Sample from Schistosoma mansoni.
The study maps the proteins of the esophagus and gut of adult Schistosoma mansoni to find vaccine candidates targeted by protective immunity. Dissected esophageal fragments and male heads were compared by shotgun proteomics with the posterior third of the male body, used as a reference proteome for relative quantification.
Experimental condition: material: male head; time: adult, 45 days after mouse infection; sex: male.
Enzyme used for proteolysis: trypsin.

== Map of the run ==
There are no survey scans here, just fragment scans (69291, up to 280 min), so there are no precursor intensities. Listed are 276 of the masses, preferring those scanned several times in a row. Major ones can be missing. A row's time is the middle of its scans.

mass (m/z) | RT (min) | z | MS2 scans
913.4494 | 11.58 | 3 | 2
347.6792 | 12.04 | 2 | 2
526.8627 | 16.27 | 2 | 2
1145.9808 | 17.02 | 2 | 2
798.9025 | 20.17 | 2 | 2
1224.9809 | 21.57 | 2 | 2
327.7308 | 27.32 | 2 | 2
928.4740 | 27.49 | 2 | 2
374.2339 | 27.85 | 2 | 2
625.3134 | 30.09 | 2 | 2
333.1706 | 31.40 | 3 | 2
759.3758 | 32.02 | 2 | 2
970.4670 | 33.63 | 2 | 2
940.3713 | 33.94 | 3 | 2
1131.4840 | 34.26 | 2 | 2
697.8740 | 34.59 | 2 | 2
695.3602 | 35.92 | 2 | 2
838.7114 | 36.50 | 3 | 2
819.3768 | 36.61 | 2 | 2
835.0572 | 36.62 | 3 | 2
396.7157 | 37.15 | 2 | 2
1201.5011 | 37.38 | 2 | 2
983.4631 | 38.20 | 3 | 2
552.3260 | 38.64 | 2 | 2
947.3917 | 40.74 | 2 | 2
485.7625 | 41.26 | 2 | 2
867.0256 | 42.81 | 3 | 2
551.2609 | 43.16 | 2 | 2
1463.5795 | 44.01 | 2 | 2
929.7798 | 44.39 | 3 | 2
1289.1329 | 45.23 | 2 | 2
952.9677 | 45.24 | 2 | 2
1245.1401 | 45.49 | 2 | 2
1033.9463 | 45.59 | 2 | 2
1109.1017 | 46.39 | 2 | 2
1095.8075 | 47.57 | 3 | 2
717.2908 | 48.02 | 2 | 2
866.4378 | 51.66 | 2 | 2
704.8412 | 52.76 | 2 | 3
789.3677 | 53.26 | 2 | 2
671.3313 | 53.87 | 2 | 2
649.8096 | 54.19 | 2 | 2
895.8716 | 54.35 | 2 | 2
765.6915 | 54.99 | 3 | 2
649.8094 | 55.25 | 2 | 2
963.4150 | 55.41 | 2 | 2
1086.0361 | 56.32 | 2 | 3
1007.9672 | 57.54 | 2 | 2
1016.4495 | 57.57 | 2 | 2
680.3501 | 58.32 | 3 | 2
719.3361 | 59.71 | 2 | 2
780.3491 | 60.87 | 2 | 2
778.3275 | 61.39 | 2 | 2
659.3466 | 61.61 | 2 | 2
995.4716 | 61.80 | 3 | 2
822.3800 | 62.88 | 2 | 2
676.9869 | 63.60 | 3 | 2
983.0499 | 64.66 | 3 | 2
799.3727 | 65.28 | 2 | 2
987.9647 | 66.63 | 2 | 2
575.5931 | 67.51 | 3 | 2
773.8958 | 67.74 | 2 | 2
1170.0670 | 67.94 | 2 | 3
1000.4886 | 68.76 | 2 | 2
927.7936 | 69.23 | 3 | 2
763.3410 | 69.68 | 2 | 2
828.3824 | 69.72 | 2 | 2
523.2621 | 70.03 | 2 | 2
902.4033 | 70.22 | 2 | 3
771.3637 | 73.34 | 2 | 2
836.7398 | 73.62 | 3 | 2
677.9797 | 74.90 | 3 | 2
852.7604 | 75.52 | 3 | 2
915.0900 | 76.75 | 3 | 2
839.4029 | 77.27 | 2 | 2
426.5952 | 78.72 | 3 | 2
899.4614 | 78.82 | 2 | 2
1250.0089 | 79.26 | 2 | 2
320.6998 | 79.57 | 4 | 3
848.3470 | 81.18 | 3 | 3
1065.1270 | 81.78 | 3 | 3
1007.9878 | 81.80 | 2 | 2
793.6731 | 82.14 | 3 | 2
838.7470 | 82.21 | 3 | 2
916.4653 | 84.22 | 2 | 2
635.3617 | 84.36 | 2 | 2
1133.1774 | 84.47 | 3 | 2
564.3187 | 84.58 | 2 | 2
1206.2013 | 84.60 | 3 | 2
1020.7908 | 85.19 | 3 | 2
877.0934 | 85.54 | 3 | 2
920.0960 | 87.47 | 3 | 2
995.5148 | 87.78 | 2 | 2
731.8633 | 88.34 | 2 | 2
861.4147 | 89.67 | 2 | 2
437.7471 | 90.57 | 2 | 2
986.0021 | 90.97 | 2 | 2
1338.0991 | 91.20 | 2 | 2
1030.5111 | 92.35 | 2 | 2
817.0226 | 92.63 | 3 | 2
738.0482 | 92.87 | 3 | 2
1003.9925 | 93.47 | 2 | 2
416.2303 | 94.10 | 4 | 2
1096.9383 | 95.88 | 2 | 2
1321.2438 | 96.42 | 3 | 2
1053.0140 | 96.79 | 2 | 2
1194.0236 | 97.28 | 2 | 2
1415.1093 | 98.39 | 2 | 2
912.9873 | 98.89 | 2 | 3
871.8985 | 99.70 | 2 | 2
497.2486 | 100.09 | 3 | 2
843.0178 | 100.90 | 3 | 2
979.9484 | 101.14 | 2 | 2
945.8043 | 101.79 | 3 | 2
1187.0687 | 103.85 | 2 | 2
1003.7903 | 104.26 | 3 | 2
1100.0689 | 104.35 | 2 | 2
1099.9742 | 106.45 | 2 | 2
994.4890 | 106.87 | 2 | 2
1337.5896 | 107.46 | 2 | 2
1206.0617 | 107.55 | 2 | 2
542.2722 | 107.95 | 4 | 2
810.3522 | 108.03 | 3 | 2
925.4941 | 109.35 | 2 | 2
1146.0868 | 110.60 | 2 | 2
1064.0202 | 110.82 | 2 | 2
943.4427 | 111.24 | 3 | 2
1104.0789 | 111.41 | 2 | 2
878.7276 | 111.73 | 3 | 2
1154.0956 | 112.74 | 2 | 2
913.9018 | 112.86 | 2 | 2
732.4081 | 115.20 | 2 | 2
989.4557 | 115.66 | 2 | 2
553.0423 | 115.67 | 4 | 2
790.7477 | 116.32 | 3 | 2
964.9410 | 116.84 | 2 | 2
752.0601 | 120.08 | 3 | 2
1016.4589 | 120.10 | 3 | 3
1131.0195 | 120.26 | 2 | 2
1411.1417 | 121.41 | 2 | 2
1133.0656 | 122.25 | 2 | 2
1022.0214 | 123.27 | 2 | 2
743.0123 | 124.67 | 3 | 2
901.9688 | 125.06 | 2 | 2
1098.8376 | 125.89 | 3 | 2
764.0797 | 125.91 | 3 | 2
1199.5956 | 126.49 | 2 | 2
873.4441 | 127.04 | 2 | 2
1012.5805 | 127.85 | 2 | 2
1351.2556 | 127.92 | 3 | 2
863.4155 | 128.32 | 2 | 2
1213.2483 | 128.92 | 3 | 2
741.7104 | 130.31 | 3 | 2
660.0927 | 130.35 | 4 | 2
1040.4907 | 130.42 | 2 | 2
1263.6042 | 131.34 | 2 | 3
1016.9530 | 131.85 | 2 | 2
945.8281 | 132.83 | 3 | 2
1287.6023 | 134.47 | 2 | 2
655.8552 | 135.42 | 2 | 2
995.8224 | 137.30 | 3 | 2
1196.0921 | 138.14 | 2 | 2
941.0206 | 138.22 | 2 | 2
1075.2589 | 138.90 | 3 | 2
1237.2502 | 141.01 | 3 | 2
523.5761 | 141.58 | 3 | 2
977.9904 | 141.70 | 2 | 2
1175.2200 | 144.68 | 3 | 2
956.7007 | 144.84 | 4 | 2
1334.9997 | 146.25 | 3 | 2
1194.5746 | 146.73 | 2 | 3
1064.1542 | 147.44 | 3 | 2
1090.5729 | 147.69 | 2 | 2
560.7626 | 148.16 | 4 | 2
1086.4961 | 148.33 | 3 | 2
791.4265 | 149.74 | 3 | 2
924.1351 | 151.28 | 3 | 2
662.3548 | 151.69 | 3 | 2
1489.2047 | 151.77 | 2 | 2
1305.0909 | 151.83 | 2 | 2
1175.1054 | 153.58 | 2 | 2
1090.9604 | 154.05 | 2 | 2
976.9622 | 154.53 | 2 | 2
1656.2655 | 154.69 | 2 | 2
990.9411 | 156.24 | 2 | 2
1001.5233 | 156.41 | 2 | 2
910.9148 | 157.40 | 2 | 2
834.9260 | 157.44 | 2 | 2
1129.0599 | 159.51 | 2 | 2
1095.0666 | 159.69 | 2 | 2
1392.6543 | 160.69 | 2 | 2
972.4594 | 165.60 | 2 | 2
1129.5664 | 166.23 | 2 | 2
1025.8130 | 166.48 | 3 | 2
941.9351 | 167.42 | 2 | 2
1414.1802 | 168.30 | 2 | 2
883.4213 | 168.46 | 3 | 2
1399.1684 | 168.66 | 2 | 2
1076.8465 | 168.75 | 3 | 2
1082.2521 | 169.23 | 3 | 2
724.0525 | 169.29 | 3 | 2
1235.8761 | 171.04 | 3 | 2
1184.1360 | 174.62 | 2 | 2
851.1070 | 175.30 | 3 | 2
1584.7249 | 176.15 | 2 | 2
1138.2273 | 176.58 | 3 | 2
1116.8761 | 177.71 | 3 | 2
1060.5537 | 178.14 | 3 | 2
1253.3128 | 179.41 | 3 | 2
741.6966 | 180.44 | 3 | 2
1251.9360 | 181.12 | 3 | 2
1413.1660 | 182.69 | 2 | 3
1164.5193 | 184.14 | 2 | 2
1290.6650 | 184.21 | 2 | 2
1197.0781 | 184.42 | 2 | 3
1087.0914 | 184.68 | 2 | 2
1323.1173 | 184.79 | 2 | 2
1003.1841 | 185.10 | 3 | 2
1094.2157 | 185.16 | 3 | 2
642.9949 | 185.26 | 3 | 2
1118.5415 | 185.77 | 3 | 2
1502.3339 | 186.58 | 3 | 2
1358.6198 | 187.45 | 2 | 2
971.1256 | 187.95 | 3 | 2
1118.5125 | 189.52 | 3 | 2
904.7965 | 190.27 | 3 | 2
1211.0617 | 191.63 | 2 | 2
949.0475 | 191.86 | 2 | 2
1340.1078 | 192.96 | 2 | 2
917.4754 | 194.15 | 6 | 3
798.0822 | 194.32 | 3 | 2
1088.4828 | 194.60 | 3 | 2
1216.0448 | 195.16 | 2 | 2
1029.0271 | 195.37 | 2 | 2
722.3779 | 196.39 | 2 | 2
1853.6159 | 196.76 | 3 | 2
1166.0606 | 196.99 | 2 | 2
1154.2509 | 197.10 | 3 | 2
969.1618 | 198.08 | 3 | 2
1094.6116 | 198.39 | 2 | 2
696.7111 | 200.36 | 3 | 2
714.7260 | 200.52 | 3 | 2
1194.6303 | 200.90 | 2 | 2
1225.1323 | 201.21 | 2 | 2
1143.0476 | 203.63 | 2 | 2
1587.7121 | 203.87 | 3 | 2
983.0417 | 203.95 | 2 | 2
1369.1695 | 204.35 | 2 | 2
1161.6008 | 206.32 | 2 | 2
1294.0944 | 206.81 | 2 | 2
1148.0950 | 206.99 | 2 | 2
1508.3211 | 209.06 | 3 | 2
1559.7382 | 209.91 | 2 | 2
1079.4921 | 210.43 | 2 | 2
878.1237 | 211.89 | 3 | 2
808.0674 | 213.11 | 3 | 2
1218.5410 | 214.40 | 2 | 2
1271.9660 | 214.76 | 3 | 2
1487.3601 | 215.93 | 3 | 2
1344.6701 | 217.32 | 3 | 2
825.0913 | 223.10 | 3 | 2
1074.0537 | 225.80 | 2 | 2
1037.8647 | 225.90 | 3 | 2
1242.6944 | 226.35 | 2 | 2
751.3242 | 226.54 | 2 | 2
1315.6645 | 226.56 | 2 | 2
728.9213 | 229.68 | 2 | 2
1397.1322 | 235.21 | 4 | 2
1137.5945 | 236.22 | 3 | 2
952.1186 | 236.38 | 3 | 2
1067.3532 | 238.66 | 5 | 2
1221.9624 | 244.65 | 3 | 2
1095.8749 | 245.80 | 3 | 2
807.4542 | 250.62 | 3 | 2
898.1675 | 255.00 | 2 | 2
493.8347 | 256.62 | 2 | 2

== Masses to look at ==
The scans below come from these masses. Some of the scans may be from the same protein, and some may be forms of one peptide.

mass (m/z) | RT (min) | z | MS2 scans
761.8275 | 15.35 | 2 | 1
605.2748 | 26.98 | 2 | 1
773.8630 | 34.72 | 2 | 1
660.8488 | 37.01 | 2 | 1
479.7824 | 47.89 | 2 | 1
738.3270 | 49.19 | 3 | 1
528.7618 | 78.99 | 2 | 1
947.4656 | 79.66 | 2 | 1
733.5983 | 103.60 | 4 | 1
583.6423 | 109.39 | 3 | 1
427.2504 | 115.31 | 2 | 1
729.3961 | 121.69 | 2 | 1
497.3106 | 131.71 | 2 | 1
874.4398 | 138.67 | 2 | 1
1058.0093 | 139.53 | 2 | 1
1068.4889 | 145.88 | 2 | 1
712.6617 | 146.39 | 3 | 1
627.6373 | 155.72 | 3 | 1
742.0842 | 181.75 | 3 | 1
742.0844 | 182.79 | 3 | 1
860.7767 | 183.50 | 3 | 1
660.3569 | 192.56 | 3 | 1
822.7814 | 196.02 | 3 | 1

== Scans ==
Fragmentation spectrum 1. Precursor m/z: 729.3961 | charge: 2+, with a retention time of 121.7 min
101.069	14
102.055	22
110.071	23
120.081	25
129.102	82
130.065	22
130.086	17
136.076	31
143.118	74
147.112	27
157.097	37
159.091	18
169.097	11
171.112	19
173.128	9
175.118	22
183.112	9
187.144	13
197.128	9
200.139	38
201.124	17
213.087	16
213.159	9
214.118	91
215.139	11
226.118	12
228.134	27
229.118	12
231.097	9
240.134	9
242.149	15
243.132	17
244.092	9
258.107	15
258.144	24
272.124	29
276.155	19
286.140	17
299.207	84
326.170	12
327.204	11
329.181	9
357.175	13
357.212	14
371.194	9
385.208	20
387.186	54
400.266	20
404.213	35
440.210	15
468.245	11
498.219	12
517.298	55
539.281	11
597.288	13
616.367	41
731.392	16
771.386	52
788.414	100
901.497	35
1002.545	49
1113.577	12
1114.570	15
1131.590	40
Assigned peaks: 147.112 y1; 276.155 y2; 404.213 y3; 517.298 y4; 616.367 y5; 731.392 y6; 788.414 y7; 901.497 y8; 1002.545 y9; 1131.590 y10; 157.097 b2; 214.118 b3; 327.204 b4; 130.086 y1-NH3; 258.144 y2-H2O; 387.186 y3-NH3; 771.386 y7-NH3; 1113.577 y10-H2O; 1114.570 y10-NH3; 539.281 b6-H2O; 129.102 a2; 299.207 a4; 143.118 internal GI-CO; 171.112 internal GI; 187.144 internal TI-CO; 197.128 internal TI-H2O; 213.087 internal ET-H2O; 213.159 internal VL; 215.139 internal TI; 228.134 internal GGI; 231.097 internal ET; 242.149 internal LQ; 243.132 internal IE; 258.107 internal QE; 272.124 internal GDV; 286.140 internal IGD; 357.175 internal GGIE; 371.194 internal LQE; 385.208 internal IGDV; 101.069 imm Q; 102.055 imm E
Potential peptides:
1. VGGIETIGDVLQEK: 0.99
From: V-type proton ATPase subunit H (A0A5K4F3X0)

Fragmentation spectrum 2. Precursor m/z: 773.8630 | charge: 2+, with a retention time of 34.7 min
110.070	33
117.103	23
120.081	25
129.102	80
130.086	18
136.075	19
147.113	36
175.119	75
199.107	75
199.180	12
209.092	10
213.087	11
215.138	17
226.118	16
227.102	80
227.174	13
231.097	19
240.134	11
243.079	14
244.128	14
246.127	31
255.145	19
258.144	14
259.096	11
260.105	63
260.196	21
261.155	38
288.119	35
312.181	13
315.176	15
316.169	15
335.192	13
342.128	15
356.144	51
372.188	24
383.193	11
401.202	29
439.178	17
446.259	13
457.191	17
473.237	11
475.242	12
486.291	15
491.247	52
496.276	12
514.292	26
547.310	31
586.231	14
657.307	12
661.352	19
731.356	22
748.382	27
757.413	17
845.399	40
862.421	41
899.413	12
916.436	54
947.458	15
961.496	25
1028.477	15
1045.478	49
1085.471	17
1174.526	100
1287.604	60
Assigned peaks: 175.119 y1; 475.242 y3; 731.356 y5; 845.399 y6; 916.436 y7; 1045.478 y8; 1174.526 y9; 1287.604 y10; 260.105 b2; 899.413 y7-NH3; 110.070 imm H; 136.075 imm Y
Potential peptides:
1. VC[Carbamidomethyl]IEEANQQYHR: 0.90
From: NADH dehydrogenase [ubiquinone] 1 beta subcomplex subunit 10 (G4VK46)

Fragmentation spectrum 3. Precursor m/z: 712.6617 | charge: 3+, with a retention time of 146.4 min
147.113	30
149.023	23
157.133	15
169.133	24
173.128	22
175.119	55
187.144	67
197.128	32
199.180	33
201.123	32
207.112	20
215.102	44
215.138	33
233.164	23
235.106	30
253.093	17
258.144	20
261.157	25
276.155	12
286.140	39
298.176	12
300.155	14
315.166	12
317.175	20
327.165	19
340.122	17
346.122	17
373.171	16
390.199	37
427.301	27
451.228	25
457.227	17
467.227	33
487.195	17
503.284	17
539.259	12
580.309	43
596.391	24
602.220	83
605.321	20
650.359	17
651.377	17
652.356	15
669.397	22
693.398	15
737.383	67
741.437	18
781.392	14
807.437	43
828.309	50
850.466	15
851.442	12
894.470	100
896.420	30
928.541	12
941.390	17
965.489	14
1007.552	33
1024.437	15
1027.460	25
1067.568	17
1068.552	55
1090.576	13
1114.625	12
Assigned peaks: 147.113 y1; 276.155 y2; 390.199 y3; 503.284 y4; 650.359 y5; 737.383 y6; 850.466 y7; 965.489 y8; 487.195 b4; 602.220 b5; 828.309 b7; 941.390 b8; 258.144 y2-H2O; 373.171 y3-NH3; 539.259 y9-NH3++; 1024.437 b9-H2O; 235.106 a2; 346.122 internal TED
Potential peptides:
1. DFSHDPELTEDISFLNEK: 0.99
From: V-type proton ATPase subunit H (A0A5K4F3X0)
Probable co-eluting peptide: TIKPQTITTM[Oxidation]LSNLLYER [z=3] - 175.119 y1; 215.138 b2; 467.227 y3; 580.309 y4; 669.397 b6; 807.437 y6; 894.470 y7; 1007.552 y8

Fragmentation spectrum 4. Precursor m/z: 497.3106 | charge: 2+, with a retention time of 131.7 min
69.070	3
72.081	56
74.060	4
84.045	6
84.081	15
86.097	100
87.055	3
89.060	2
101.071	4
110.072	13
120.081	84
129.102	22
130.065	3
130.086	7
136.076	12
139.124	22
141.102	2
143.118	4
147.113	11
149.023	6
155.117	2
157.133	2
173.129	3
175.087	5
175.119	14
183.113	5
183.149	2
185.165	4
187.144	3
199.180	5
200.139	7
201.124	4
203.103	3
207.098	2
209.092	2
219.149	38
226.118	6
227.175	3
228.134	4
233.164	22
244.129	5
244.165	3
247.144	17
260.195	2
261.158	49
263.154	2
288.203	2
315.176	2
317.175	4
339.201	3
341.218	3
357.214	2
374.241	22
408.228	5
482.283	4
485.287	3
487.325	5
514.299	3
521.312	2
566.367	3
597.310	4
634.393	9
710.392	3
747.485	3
Assigned peaks: 147.113 y1; 261.158 y2; 374.241 y3; 487.325 y4; 244.165 y4++; 634.393 y5; 747.485 y6; 247.144 b2; 129.102 y1-H2O; 130.086 y1-NH3; 244.129 y2-NH3; 357.214 y3-NH3; 219.149 a2; 199.180 internal IL-CO; 200.139 internal LN-CO; 227.175 internal IL; 228.134 internal LN; 341.218 internal ILN; 408.228 internal FIF; 521.312 internal FIFI; 72.081 imm V; 84.081 imm K-NH3; 86.097 imm L/I; 87.055 imm N; 120.081 imm F
Potential peptides:
1. VFIFILNK: 0.99
From: V-type proton ATPase subunit H (A0A5K4F3X0)

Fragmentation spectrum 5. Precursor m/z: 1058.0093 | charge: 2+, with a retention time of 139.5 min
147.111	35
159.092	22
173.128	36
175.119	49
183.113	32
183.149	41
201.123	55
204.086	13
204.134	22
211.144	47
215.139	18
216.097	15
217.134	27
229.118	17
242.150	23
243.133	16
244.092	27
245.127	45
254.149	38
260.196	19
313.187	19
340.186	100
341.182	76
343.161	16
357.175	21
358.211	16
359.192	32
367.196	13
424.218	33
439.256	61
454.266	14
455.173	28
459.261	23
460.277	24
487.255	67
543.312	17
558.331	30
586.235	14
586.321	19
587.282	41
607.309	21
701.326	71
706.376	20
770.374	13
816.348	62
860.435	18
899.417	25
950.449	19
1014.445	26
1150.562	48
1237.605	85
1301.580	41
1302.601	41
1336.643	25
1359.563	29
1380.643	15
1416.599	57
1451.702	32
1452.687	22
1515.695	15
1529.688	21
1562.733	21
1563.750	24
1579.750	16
Assigned peaks: 147.111 y1; 260.196 y2; 460.277 y4; 607.309 y5; 770.374 y6; 899.417 y7; 1014.445 y8; 1301.580 y11; 1515.695 y13; 201.123 b2; 359.192 b4; 543.312 y5-CH4SO; 706.376 y6-CH4SO; 950.449 y8-CH4SO; 1150.562 y10-CH4SO; 1579.750 y14-CH4SO; 183.113 b2-H2O; 254.149 b3-H2O; 341.182 b4-H2O; 454.266 b5-H2O; 173.128 a2; 343.161 internal QDV; 357.175 internal IQD
Potential peptides:
1. LSASIQDVSSLDEYM[Oxidation]AELK: 0.99
From: V-type proton ATPase subunit H (A0A5K4F3X0)

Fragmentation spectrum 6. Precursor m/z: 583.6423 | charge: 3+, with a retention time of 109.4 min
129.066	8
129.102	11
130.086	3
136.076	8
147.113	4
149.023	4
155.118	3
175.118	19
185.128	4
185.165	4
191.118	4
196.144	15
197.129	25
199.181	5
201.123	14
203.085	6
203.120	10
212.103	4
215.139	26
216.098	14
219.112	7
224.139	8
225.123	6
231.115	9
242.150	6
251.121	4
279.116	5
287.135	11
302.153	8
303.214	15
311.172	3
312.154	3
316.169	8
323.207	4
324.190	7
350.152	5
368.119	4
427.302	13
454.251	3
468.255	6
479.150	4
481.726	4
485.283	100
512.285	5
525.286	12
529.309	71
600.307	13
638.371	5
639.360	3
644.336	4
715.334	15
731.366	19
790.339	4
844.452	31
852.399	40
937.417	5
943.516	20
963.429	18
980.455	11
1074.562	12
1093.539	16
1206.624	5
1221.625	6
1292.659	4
Assigned peaks: 175.118 y1; 485.283 y4; 600.307 y5; 715.334 y6; 852.399 y7; 980.455 y8; 1093.539 y9; 1206.624 y10; 242.150 b2; 468.255 y4-NH3; 963.429 y8-NH3; 481.726 y8-H2O++; 224.139 b2-H2O; 225.123 b2-NH3; 323.207 b3-H2O; 324.190 b3-NH3; 454.251 b4-H2O; 525.286 b5-H2O; 638.371 b6-H2O; 639.360 b6-NH3; 185.128 internal AL; 203.085 internal MA; 203.120 internal VM-CO; 212.103 internal PN; 231.115 internal VM; 302.153 internal VMA; 311.172 internal PNV; 316.169 internal MAL; 368.119 internal HDD
Potential peptides:
1. QLVMALLQHDDPNVR: 0.99
From: V-type proton ATPase subunit H (A0A5K4F3X0)

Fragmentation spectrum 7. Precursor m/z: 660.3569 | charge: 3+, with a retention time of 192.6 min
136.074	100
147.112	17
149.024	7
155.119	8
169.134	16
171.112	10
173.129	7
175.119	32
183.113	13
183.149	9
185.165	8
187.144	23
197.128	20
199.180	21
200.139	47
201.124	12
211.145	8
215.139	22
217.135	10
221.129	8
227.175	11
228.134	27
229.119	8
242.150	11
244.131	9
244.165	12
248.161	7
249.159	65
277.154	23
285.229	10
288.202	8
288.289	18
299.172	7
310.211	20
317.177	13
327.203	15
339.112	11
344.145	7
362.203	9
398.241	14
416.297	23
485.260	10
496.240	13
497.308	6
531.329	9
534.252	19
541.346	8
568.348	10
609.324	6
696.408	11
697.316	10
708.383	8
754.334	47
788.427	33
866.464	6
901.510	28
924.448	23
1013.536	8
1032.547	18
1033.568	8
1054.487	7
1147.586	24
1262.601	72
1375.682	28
Assigned peaks: 175.119 y1; 288.202 y2; 416.297 y3; 531.329 y4; 788.427 y6; 901.510 y7; 1032.547 y8; 1147.586 y9; 1262.601 y10; 1375.682 y11; 277.154 b2; 200.139 y3-NH3++; 249.159 a2; 187.144 internal LT-CO; 197.128 internal LT-H2O; 199.180 internal IL-CO; 201.124 internal ID-CO; 215.139 internal LT; 227.175 internal IL; 229.119 internal ID; 242.150 internal LQ; 344.145 internal IDD; 136.074 imm Y
Potential peptides:
1. YILTLIDDMLQEDKLR: 0.99
From: V-type proton ATPase subunit H (A0A5K4F3X0)

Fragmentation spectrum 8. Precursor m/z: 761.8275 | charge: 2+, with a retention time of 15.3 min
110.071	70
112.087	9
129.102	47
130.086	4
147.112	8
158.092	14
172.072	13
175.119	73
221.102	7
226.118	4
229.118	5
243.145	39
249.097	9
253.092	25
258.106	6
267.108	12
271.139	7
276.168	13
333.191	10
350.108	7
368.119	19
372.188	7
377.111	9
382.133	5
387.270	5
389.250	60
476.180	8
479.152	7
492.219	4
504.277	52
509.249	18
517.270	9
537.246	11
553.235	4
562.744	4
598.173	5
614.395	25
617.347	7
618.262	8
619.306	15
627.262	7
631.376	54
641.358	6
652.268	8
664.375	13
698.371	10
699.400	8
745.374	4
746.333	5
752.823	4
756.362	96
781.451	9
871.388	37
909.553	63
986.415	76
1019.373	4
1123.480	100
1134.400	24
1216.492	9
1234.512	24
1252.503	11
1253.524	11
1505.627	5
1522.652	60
Assigned peaks: 175.119 y1; 276.168 y2; 389.250 y3; 504.277 y4; 619.306 y5; 756.362 y6; 871.388 y7; 986.415 y8; 1123.480 y9; 1252.503 y10; 172.072 b3; 271.139 b4; 537.246 b6; 652.268 b7; 1019.373 b10; 1134.400 b11; 158.092 y1-NH3; 553.235 y9-H2O++; 1234.512 y10-H2O; 243.145 a4; 509.249 a6; 752.823 p-H2O++; 1522.652 p; 229.118 internal VE; 249.097 internal EH-H2O; 253.092 internal HD; 267.108 internal EH; 368.119 internal HDD; 382.133 internal EHD; 110.071 imm H; 112.087 imm R-NH3
Potential peptides:
1. GGGVEHDDHDDITR: 0.99
From: NADH dehydrogenase [ubiquinone] 1 beta subcomplex subunit 10 (G4VK46)

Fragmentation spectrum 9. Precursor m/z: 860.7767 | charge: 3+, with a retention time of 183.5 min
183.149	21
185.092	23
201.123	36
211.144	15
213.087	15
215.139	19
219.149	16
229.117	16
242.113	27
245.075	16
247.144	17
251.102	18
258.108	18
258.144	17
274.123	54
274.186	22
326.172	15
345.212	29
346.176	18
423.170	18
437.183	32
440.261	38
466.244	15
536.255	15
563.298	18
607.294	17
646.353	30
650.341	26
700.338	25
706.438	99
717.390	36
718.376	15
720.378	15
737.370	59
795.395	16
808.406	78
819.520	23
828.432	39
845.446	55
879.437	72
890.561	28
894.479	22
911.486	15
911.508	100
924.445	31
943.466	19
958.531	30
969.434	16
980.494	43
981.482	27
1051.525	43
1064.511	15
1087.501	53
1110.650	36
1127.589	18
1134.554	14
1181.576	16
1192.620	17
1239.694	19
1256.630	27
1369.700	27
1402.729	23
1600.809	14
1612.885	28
Assigned peaks: 274.186 y2; 646.353 y6; 717.390 y7; 845.446 y8; 958.531 y9; 1192.620 y11; 828.432 y8-NH3; 911.486 y18-H2O++
Potential peptides:
1. VGNIEDITSIGSTTSFLQATAAEVR: 0.90
From: V-type proton ATPase subunit H (A0A5K4F3X0)

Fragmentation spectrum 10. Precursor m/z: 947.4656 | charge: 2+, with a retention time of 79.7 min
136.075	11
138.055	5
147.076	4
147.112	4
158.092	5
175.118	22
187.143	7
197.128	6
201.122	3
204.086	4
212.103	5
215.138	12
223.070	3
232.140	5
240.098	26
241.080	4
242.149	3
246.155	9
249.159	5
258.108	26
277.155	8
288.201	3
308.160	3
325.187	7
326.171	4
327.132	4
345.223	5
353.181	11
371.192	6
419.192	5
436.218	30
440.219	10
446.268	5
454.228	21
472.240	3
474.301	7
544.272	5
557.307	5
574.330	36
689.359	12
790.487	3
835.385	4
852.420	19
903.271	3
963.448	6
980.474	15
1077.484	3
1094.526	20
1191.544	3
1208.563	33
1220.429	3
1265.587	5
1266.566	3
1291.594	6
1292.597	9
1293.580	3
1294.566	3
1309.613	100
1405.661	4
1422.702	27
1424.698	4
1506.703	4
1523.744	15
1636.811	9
Assigned peaks: 175.118 y1; 246.155 y2; 345.223 y3; 446.268 y4; 574.330 y5; 689.359 y6; 852.420 y7; 980.474 y8; 1094.526 y9; 1208.563 y10; 1309.613 y11; 1422.702 y12; 1523.744 y13; 1636.811 y14; 258.108 b2; 371.192 b3; 472.240 b4; 158.092 y1-NH3; 557.307 y5-NH3; 835.385 y7-NH3; 963.448 y8-NH3; 1077.484 y9-NH3; 1191.544 y10-NH3; 1291.594 y11-H2O; 1292.597 y11-NH3; 1405.661 y12-NH3; 1506.703 y13-NH3; 240.098 b2-H2O; 241.080 b2-NH3; 353.181 b3-H2O; 454.228 b4-H2O; 187.143 internal LT-CO; 197.128 internal LT-H2O; 201.122 internal TV; 215.138 internal LT; 242.149 internal QL; 136.075 imm Y
Potential peptides:
1. EQLTITNNQYDQTVAR: 0.99
From: V-type proton ATPase subunit H (A0A5K4F3X0)

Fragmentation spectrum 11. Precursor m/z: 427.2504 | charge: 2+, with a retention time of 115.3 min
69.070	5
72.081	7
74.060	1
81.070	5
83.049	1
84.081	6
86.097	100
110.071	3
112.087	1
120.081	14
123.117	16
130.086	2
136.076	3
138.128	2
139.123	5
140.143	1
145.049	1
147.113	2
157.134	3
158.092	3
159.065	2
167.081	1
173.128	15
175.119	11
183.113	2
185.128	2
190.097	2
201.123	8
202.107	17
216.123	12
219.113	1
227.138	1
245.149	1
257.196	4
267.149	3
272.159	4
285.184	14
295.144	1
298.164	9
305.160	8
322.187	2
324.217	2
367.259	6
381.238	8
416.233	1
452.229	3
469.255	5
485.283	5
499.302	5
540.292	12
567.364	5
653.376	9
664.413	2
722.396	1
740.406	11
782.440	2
Assigned peaks: 175.119 y1; 322.187 y2; 469.255 y3; 540.292 y4; 653.376 y5; 740.406 y6; 201.123 b2; 158.092 y1-NH3; 305.160 y2-NH3; 452.229 y3-NH3; 722.396 y6-H2O; 183.113 b2-H2O; 173.128 a2; 157.134 internal LA-CO; 185.128 internal LA; 219.113 internal AF; 267.149 internal FF-CO; 272.159 internal SLA; 295.144 internal FF; 86.097 imm L/I; 112.087 imm R-NH3; 120.081 imm F
Potential peptides:
1. ISLAFFR: 0.99
From: V-type proton ATPase subunit H (A0A5K4F3X0)

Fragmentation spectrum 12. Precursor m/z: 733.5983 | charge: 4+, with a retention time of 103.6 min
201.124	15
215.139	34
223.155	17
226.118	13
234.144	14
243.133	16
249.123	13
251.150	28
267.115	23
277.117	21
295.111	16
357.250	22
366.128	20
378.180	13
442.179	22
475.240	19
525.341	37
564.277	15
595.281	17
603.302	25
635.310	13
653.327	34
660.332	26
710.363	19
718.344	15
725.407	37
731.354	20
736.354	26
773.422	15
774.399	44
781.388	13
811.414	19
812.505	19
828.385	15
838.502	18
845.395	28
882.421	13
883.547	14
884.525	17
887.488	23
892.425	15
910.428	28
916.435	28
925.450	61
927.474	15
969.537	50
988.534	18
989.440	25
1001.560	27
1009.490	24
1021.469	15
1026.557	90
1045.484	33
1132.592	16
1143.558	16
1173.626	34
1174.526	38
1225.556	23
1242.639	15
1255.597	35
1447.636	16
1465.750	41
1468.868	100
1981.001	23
Relative to scan 2, this peptide measures about 1384.65 Da heavier. Shared peaks include that scan's y3, y5, y6, y7, y8 and y9.
Assigned peaks: 475.240 y3; 603.302 y4; 731.354 y5; 845.395 y6; 916.435 y7; 1045.484 y8; 1174.526 y9; 1447.636 y11; 927.474 b8; 828.385 y6-NH3; 635.310 y10-H2O++; 910.428 b8-NH3
Potential peptides:
1. VPTIDQC[Carbamidomethyl]LTNDKVC[Carbamidomethyl]IEEANQQYHR: 0.90
From: NADH dehydrogenase [ubiquinone] 1 beta subcomplex subunit 10 (G4VK46)

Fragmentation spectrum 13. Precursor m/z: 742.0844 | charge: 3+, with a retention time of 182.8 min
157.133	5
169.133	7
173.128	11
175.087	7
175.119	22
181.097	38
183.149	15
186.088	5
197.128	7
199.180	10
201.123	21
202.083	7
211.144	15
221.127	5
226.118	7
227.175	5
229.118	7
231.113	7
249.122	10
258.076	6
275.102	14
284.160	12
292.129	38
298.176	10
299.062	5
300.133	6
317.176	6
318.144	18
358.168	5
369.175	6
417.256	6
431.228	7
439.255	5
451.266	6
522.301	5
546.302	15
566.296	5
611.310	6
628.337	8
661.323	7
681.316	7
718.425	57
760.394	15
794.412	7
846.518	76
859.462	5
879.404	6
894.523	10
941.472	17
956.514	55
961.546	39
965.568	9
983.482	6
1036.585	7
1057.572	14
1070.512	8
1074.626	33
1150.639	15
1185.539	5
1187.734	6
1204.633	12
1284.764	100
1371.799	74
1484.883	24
Assigned peaks: 175.119 y1; 522.301 y4; 718.425 y6; 846.518 y7; 961.546 y8; 1074.626 y9; 1284.764 y11; 1371.799 y12; 1484.883 y13; 292.129 b2; 275.102 b2-NH3; 169.133 internal PV-CO; 173.128 internal SI-CO; 183.149 internal PI-CO; 197.128 internal PV; 199.180 internal II-CO; 201.123 internal SI; 211.144 internal PI; 221.127 internal FT-CO; 227.175 internal II; 229.118 internal ID; 231.113 internal FT-H2O; 249.122 internal FT; 284.160 internal PVS; 298.176 internal ISP; 439.255 internal PIID
Potential peptides:
1. YQFTSIISPIIDKPVSLFR: 0.99
From: NADH dehydrogenase [ubiquinone] 1 beta subcomplex subunit 10 (G4VK46)

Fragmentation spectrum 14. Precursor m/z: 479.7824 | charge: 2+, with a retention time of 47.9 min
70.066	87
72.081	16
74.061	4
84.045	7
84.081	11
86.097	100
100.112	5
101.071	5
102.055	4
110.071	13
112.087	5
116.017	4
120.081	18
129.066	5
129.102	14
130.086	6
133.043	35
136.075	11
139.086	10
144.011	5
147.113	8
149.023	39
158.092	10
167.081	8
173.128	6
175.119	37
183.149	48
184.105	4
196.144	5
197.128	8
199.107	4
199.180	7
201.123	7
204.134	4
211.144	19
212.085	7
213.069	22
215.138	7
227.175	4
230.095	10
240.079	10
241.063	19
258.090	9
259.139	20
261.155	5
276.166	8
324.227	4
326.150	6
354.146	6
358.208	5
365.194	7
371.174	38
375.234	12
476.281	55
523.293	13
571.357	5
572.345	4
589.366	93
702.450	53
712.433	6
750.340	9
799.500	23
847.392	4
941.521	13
Assigned peaks: 147.113 y1; 204.134 y2; 261.155 y3; 129.102 y1-H2O; 130.086 y1-NH3; 101.071 a1; 74.061 imm T; 84.045 imm E-H2O; 84.081 imm K-NH3; 86.097 imm L/I; 102.055 imm E
Potential peptides:
1. QIIETLGGK: 0.90
From: V-type proton ATPase subunit H (A0A5K4F3X0)
Probable co-eluting peptide: C[Carbamidomethyl]PILTVTR [z=2] - 175.119 y1; 258.090 b2; 276.166 y2; 371.174 b3; 375.234 y3; 476.281 y4; 589.366 y5; 702.450 y6; 799.500 y7

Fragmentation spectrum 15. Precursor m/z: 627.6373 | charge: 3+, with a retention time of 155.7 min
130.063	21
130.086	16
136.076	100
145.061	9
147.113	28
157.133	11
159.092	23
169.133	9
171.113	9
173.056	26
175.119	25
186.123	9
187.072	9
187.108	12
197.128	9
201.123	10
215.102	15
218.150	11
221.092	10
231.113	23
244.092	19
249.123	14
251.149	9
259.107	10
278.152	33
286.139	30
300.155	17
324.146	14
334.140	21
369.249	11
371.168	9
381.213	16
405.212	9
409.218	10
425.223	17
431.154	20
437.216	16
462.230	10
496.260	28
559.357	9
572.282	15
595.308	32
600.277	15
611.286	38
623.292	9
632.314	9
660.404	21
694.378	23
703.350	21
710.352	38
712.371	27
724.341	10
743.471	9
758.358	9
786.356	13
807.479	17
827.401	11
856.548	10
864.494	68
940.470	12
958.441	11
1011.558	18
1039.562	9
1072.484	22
Assigned peaks: 147.113 y1; 278.152 y2; 425.223 y3; 496.260 y4; 611.286 y5; 710.352 y6; 405.212 y7++; 221.092 b2; 600.277 b5; 786.356 b6; 958.441 b8; 1072.484 b9; 130.086 y1-NH3; 632.314 y11-H2O++; 572.282 a5; 758.358 a6; 286.139 internal VDA; 300.155 internal GEL; 334.140 internal DAF; 437.216 internal GELH; 136.076 imm Y; 159.092 imm W
Potential peptides:
1. YGELHWTANVVDAFMK: 0.99
From: NADH dehydrogenase [ubiquinone] 1 beta subcomplex subunit 10 (G4VK46)

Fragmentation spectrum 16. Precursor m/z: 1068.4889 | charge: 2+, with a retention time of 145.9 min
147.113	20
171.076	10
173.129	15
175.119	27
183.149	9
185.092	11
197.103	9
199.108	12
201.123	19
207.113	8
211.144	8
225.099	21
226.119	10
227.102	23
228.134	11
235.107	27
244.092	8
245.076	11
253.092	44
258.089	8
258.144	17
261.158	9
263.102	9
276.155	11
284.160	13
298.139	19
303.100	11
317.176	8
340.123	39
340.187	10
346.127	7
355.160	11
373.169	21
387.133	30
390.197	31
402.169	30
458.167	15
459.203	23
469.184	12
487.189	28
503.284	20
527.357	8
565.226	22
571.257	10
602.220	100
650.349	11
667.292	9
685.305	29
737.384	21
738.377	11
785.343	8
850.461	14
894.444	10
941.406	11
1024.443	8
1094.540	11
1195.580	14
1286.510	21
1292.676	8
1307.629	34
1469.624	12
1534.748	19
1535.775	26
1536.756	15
The same neutral mass as scan 3, in a different charge state. Recurring here: scan 3's b8, y1, y2, y3, y4, y5, y6 and y7.
Assigned peaks: 147.113 y1; 276.155 y2; 390.197 y3; 503.284 y4; 650.349 y5; 737.384 y6; 850.461 y7; 1094.540 y9; 1195.580 y10; 1534.748 y13; 263.102 b2; 487.189 b4; 602.220 b5; 941.406 b8; 1286.510 b11; 258.144 y2-H2O; 373.169 y3-NH3; 469.184 b4-H2O; 1024.443 b9-H2O; 235.107 a2; 340.123 internal SHD; 340.187 internal PEL; 346.127 internal TED; 685.305 internal PELTED
Potential peptides:
1. DFSHDPELTEDISFLNEK: 0.99
From: V-type proton ATPase subunit H (A0A5K4F3X0)

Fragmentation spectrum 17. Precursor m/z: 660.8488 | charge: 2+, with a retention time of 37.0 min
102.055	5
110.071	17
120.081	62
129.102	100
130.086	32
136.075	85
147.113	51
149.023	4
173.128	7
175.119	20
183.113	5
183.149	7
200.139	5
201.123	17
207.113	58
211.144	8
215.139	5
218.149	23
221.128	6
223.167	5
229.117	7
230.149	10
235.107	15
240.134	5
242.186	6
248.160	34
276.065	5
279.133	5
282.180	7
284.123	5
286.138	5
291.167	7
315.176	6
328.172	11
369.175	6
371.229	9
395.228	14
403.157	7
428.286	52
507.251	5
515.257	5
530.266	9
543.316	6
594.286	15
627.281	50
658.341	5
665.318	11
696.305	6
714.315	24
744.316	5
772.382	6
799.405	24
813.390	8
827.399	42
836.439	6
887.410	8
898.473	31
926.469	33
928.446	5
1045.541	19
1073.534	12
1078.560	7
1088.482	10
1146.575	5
Assigned peaks: none
Potential peptides: no confident match
Several fragments fit a peptide of similar m/z: AYSNDNDDPLAK [z=2] - 147.113 y1; 218.149 y2; 235.107 b2; 428.286 y4; 543.316 y5; 658.341 y6; 772.382 y7; 887.410 y8; 1088.482 y10

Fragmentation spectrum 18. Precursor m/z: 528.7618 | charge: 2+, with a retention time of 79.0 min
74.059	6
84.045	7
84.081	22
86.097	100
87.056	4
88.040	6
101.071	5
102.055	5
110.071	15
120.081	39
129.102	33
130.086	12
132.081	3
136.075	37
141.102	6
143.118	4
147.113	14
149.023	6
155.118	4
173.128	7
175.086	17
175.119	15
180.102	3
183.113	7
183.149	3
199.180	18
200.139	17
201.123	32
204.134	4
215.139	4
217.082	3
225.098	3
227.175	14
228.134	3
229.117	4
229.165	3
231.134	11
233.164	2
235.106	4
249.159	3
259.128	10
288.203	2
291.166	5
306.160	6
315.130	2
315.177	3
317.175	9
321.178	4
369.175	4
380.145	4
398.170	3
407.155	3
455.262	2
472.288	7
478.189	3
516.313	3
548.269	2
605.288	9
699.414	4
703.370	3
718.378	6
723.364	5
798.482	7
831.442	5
Assigned peaks: 147.113 y1; 723.364 y6; 129.102 y1-H2O; 130.086 y1-NH3; 306.160 a2; 84.045 imm E-H2O; 84.081 imm K-NH3; 87.056 imm N; 102.055 imm E; 120.081 imm F; 136.075 imm Y
Potential peptides:
1. FWYENAVK: 0.90
From: V-type proton ATPase subunit H (A0A5K4F3X0)

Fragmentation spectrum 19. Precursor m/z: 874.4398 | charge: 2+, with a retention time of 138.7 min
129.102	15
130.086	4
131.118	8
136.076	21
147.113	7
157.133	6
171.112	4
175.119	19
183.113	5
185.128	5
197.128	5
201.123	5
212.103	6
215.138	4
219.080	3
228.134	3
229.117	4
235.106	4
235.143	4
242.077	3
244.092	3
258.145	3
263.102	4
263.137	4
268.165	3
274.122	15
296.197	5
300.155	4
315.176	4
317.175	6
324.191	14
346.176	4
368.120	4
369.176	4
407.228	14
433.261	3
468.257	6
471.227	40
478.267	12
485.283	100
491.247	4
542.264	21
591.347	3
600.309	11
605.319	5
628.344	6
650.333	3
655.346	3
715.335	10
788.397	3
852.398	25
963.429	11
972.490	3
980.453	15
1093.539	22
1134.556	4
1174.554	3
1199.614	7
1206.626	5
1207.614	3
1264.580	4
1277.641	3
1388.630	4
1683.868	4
Relative to scan 6, this peptide measures about 1.04 Da lighter. The peaks in common include that scan's y1, y4, y5, y6, y7, y8, y9 and y10.
Assigned peaks: 175.119 y1; 485.283 y4; 600.309 y5; 715.335 y6; 852.398 y7; 980.453 y8; 1093.539 y9; 1206.626 y10; 324.191 b3; 471.227 b4; 542.264 b5; 655.346 b6; 468.257 y4-NH3; 963.429 y8-NH3; 407.228 b4-CH4SO; 478.267 b5-CH4SO; 591.347 b6-CH4SO; 197.128 a2; 296.197 a3; 157.133 internal AL-CO; 185.128 internal AL; 212.103 internal PN; 219.080 internal M[Oxidation]A; 368.120 internal HDD
Potential peptides:
1. [Gln->pyro-Glu]-QLVM[Oxidation]ALLQHDDPNVR: 0.99
From: V-type proton ATPase subunit H (A0A5K4F3X0)

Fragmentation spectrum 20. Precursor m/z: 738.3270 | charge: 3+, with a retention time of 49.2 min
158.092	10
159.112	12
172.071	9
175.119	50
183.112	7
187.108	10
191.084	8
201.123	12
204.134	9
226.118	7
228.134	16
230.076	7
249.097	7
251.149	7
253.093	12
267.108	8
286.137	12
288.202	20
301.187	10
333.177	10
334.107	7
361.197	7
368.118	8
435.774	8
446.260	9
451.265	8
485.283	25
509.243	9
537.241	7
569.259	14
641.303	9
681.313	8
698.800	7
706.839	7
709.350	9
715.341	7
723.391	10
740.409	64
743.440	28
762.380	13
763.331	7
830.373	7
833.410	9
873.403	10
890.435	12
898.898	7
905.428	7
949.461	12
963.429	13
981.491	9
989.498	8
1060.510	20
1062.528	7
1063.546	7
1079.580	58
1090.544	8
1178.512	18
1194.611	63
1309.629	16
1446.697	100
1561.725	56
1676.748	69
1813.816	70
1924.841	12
Relative to scan 8, this peptide measures about 690.32 Da heavier. Recurring here: scan 8's b3, b6 and y1. Shifted by that mass: scan 8's y3 to 1079.580 (y8 here), y4 to 1194.611 (y9 here), y5 to 1309.629 (y10 here), y6 to 1446.697 (y11 here), y7 to 1561.725 (y12 here).
Assigned peaks: 175.119 y1; 451.265 y3; 709.350 y5; 1079.580 y8; 1194.611 y9; 1309.629 y10; 1446.697 y11; 1561.725 y12; 1676.748 y13; 1813.816 y14; 681.313 y16+++; 172.071 b3; 537.241 b6; 158.092 y1-NH3; 715.341 y11-NH3++; 830.373 y13-NH3++; 898.898 y14-NH3++; 1924.841 y15-H2O; 509.243 a6; 249.097 internal EH-H2O; 253.093 internal HD; 267.108 internal EH; 286.137 internal GVE; 368.118 internal HDD
Potential peptides:
1. GGGVEHDDHDDITREELYR: 0.90
From: NADH dehydrogenase [ubiquinone] 1 beta subcomplex subunit 10 (G4VK46)

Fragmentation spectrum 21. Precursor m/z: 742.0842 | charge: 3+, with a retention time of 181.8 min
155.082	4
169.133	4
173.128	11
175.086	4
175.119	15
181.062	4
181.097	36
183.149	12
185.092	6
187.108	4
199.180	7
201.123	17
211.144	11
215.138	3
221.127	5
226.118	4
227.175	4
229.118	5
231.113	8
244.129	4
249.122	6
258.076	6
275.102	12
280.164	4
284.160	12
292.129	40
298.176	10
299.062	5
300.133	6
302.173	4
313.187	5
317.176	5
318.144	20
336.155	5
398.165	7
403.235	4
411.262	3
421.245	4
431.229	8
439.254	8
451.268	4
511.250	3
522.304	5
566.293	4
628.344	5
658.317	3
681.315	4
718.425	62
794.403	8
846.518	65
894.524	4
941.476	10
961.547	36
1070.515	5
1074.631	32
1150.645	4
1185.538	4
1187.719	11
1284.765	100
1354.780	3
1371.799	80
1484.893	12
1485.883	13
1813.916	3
Same precursor as scan 13. Shared peaks include that scan's y4, y6, y7, y8, y9, y11, y12 and y13.
Assigned peaks: 175.119 y1; 522.304 y4; 718.425 y6; 846.518 y7; 961.547 y8; 1074.631 y9; 1187.719 y10; 1284.765 y11; 1371.799 y12; 1484.893 y13; 292.129 b2; 1354.780 y12-NH3; 275.102 b2-NH3; 173.128 internal SI-CO; 183.149 internal PI-CO; 185.092 internal SP; 187.108 internal VS; 199.180 internal II-CO; 201.123 internal SI; 211.144 internal PI; 221.127 internal FT-CO; 227.175 internal II; 229.118 internal ID; 231.113 internal FT-H2O; 244.129 internal DK; 249.122 internal FT; 280.164 internal ISP-H2O; 284.160 internal PVS; 298.176 internal ISP; 302.173 internal TSI; 318.144 internal FTS-H2O; 336.155 internal FTS; 411.262 internal IISP; 439.254 internal PIID
Potential peptides:
1. YQFTSIISPIIDKPVSLFR: 0.99
From: NADH dehydrogenase [ubiquinone] 1 beta subcomplex subunit 10 (G4VK46)

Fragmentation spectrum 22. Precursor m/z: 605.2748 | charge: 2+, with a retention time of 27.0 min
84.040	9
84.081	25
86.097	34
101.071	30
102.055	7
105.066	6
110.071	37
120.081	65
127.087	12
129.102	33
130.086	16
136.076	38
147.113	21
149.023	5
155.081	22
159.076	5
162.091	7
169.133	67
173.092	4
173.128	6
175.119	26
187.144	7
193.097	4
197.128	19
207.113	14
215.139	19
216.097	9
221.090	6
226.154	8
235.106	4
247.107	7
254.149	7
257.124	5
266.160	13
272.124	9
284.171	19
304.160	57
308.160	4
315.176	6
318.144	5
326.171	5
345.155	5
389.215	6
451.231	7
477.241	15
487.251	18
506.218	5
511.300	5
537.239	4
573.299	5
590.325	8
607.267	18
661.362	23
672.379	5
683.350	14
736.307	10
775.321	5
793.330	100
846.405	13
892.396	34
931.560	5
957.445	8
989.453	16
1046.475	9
Assigned peaks: 175.119 y1; 304.160 y2; 506.218 y4; 607.267 y5; 736.307 y6; 793.330 y7; 892.396 y8; 989.453 y9; 1046.475 y10; 221.090 b2; 318.144 b3; 775.321 y7-H2O; 193.097 a2; 254.149 internal GPV; 102.055 imm E; 136.076 imm Y
Potential peptides:
1. YGPVGETSDER: 0.99
From: NADH dehydrogenase [ubiquinone] 1 beta subcomplex subunit 10 (G4VK46)

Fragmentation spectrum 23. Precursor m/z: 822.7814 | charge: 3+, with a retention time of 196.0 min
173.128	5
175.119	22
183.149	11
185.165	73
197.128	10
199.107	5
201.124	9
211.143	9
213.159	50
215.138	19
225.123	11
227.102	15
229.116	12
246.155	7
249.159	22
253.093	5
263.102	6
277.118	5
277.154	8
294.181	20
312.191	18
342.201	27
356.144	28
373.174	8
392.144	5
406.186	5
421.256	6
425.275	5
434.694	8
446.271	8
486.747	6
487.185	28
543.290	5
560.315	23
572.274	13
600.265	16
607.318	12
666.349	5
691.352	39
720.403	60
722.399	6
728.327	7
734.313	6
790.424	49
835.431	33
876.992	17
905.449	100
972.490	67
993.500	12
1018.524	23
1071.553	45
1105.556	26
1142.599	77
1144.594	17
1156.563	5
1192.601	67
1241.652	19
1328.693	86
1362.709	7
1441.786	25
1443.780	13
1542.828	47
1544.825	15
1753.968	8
Assigned peaks: 175.119 y1; 421.256 y3; 607.318 y5; 720.403 y6; 835.431 y7; 972.490 y8; 486.747 y8++; 1071.553 y9; 1142.599 y10; 1241.652 y11; 1328.693 y12; 1441.786 y13; 1542.828 y14; 876.992 y16++; 213.159 b2; 342.201 b3; 185.165 a2; 173.128 internal LS-CO; 183.149 internal PL-CO; 197.128 internal LT-H2O; 201.124 internal LS; 211.143 internal PL; 215.138 internal LT; 229.116 internal VE; 253.093 internal HD; 277.118 internal EF; 294.181 internal PLT-H2O; 312.191 internal PLT; 425.275 internal PLTL
Potential peptides:
1. LVELGSDPLTLSVAVHDIGEFVR: 0.99
From: V-type proton ATPase subunit H (A0A5K4F3X0)

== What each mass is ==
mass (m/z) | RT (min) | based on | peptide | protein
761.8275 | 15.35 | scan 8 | GGGVEHDDHDDITR | NADH dehydrogenase [ubiquinone] 1 beta subcomplex subunit 10 (G4VK46)
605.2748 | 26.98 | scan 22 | YGPVGETSDER | NADH dehydrogenase [ubiquinone] 1 beta subcomplex subunit 10 (G4VK46)
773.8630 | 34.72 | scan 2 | VC[Carbamidomethyl]IEEANQQYHR | NADH dehydrogenase [ubiquinone] 1 beta subcomplex subunit 10 (G4VK46)
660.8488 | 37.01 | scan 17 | unlabelled | -
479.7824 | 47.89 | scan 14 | QIIETLGGK | V-type proton ATPase subunit H (A0A5K4F3X0)
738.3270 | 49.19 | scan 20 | GGGVEHDDHDDITREELYR | NADH dehydrogenase [ubiquinone] 1 beta subcomplex subunit 10 (G4VK46)
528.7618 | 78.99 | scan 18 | FWYENAVK | V-type proton ATPase subunit H (A0A5K4F3X0)
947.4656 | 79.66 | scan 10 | EQLTITNNQYDQTVAR | V-type proton ATPase subunit H (A0A5K4F3X0)
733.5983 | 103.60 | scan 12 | VPTIDQC[Carbamidomethyl]LTNDKVC[Carbamidomethyl]IEEANQQYHR | NADH dehydrogenase [ubiquinone] 1 beta subcomplex subunit 10 (G4VK46)
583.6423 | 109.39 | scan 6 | QLVMALLQHDDPNVR | V-type proton ATPase subunit H (A0A5K4F3X0)
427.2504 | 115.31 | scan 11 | ISLAFFR | V-type proton ATPase subunit H (A0A5K4F3X0)
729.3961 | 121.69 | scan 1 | VGGIETIGDVLQEK | V-type proton ATPase subunit H (A0A5K4F3X0)
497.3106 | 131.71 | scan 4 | VFIFILNK | V-type proton ATPase subunit H (A0A5K4F3X0)
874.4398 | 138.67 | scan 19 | [Gln->pyro-Glu]-QLVM[Oxidation]ALLQHDDPNVR | V-type proton ATPase subunit H (A0A5K4F3X0)
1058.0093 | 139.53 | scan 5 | LSASIQDVSSLDEYM[Oxidation]AELK | V-type proton ATPase subunit H (A0A5K4F3X0)
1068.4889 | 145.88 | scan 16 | DFSHDPELTEDISFLNEK | V-type proton ATPase subunit H (A0A5K4F3X0)
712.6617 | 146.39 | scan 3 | DFSHDPELTEDISFLNEK | V-type proton ATPase subunit H (A0A5K4F3X0)
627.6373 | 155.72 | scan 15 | YGELHWTANVVDAFMK | NADH dehydrogenase [ubiquinone] 1 beta subcomplex subunit 10 (G4VK46)
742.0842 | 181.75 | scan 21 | YQFTSIISPIIDKPVSLFR | NADH dehydrogenase [ubiquinone] 1 beta subcomplex subunit 10 (G4VK46)
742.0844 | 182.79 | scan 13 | YQFTSIISPIIDKPVSLFR | NADH dehydrogenase [ubiquinone] 1 beta subcomplex subunit 10 (G4VK46)
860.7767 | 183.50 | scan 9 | VGNIEDITSIGSTTSFLQATAAEVR | V-type proton ATPase subunit H (A0A5K4F3X0)
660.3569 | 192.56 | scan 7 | YILTLIDDMLQEDKLR | V-type proton ATPase subunit H (A0A5K4F3X0)
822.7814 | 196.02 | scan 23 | LVELGSDPLTLSVAVHDIGEFVR | V-type proton ATPase subunit H (A0A5K4F3X0)

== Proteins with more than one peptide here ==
- Scans 1, 3, 4, 5, 6, 7, 9, 10, 11, 14, 16, 18, 19 and 23: 12 peptides of V-type proton ATPase subunit H (A0A5K4F3X0). These scans cover residues 8-32, 81-88, 97-112, 175-190, 208-221, 273-279, 314-350, 365-372, 387-409 and 416-439 of its 477 residues.
- Scans 2, 8, 12, 13, 15, 20, 21 and 22: 7 peptides of NADH dehydrogenase [ubiquinone] 1 beta subcomplex subunit 10 (G4VK46). These scans cover residues 2-20, 28-46, 67-90, 142-157 and 168-178 of its 213 residues.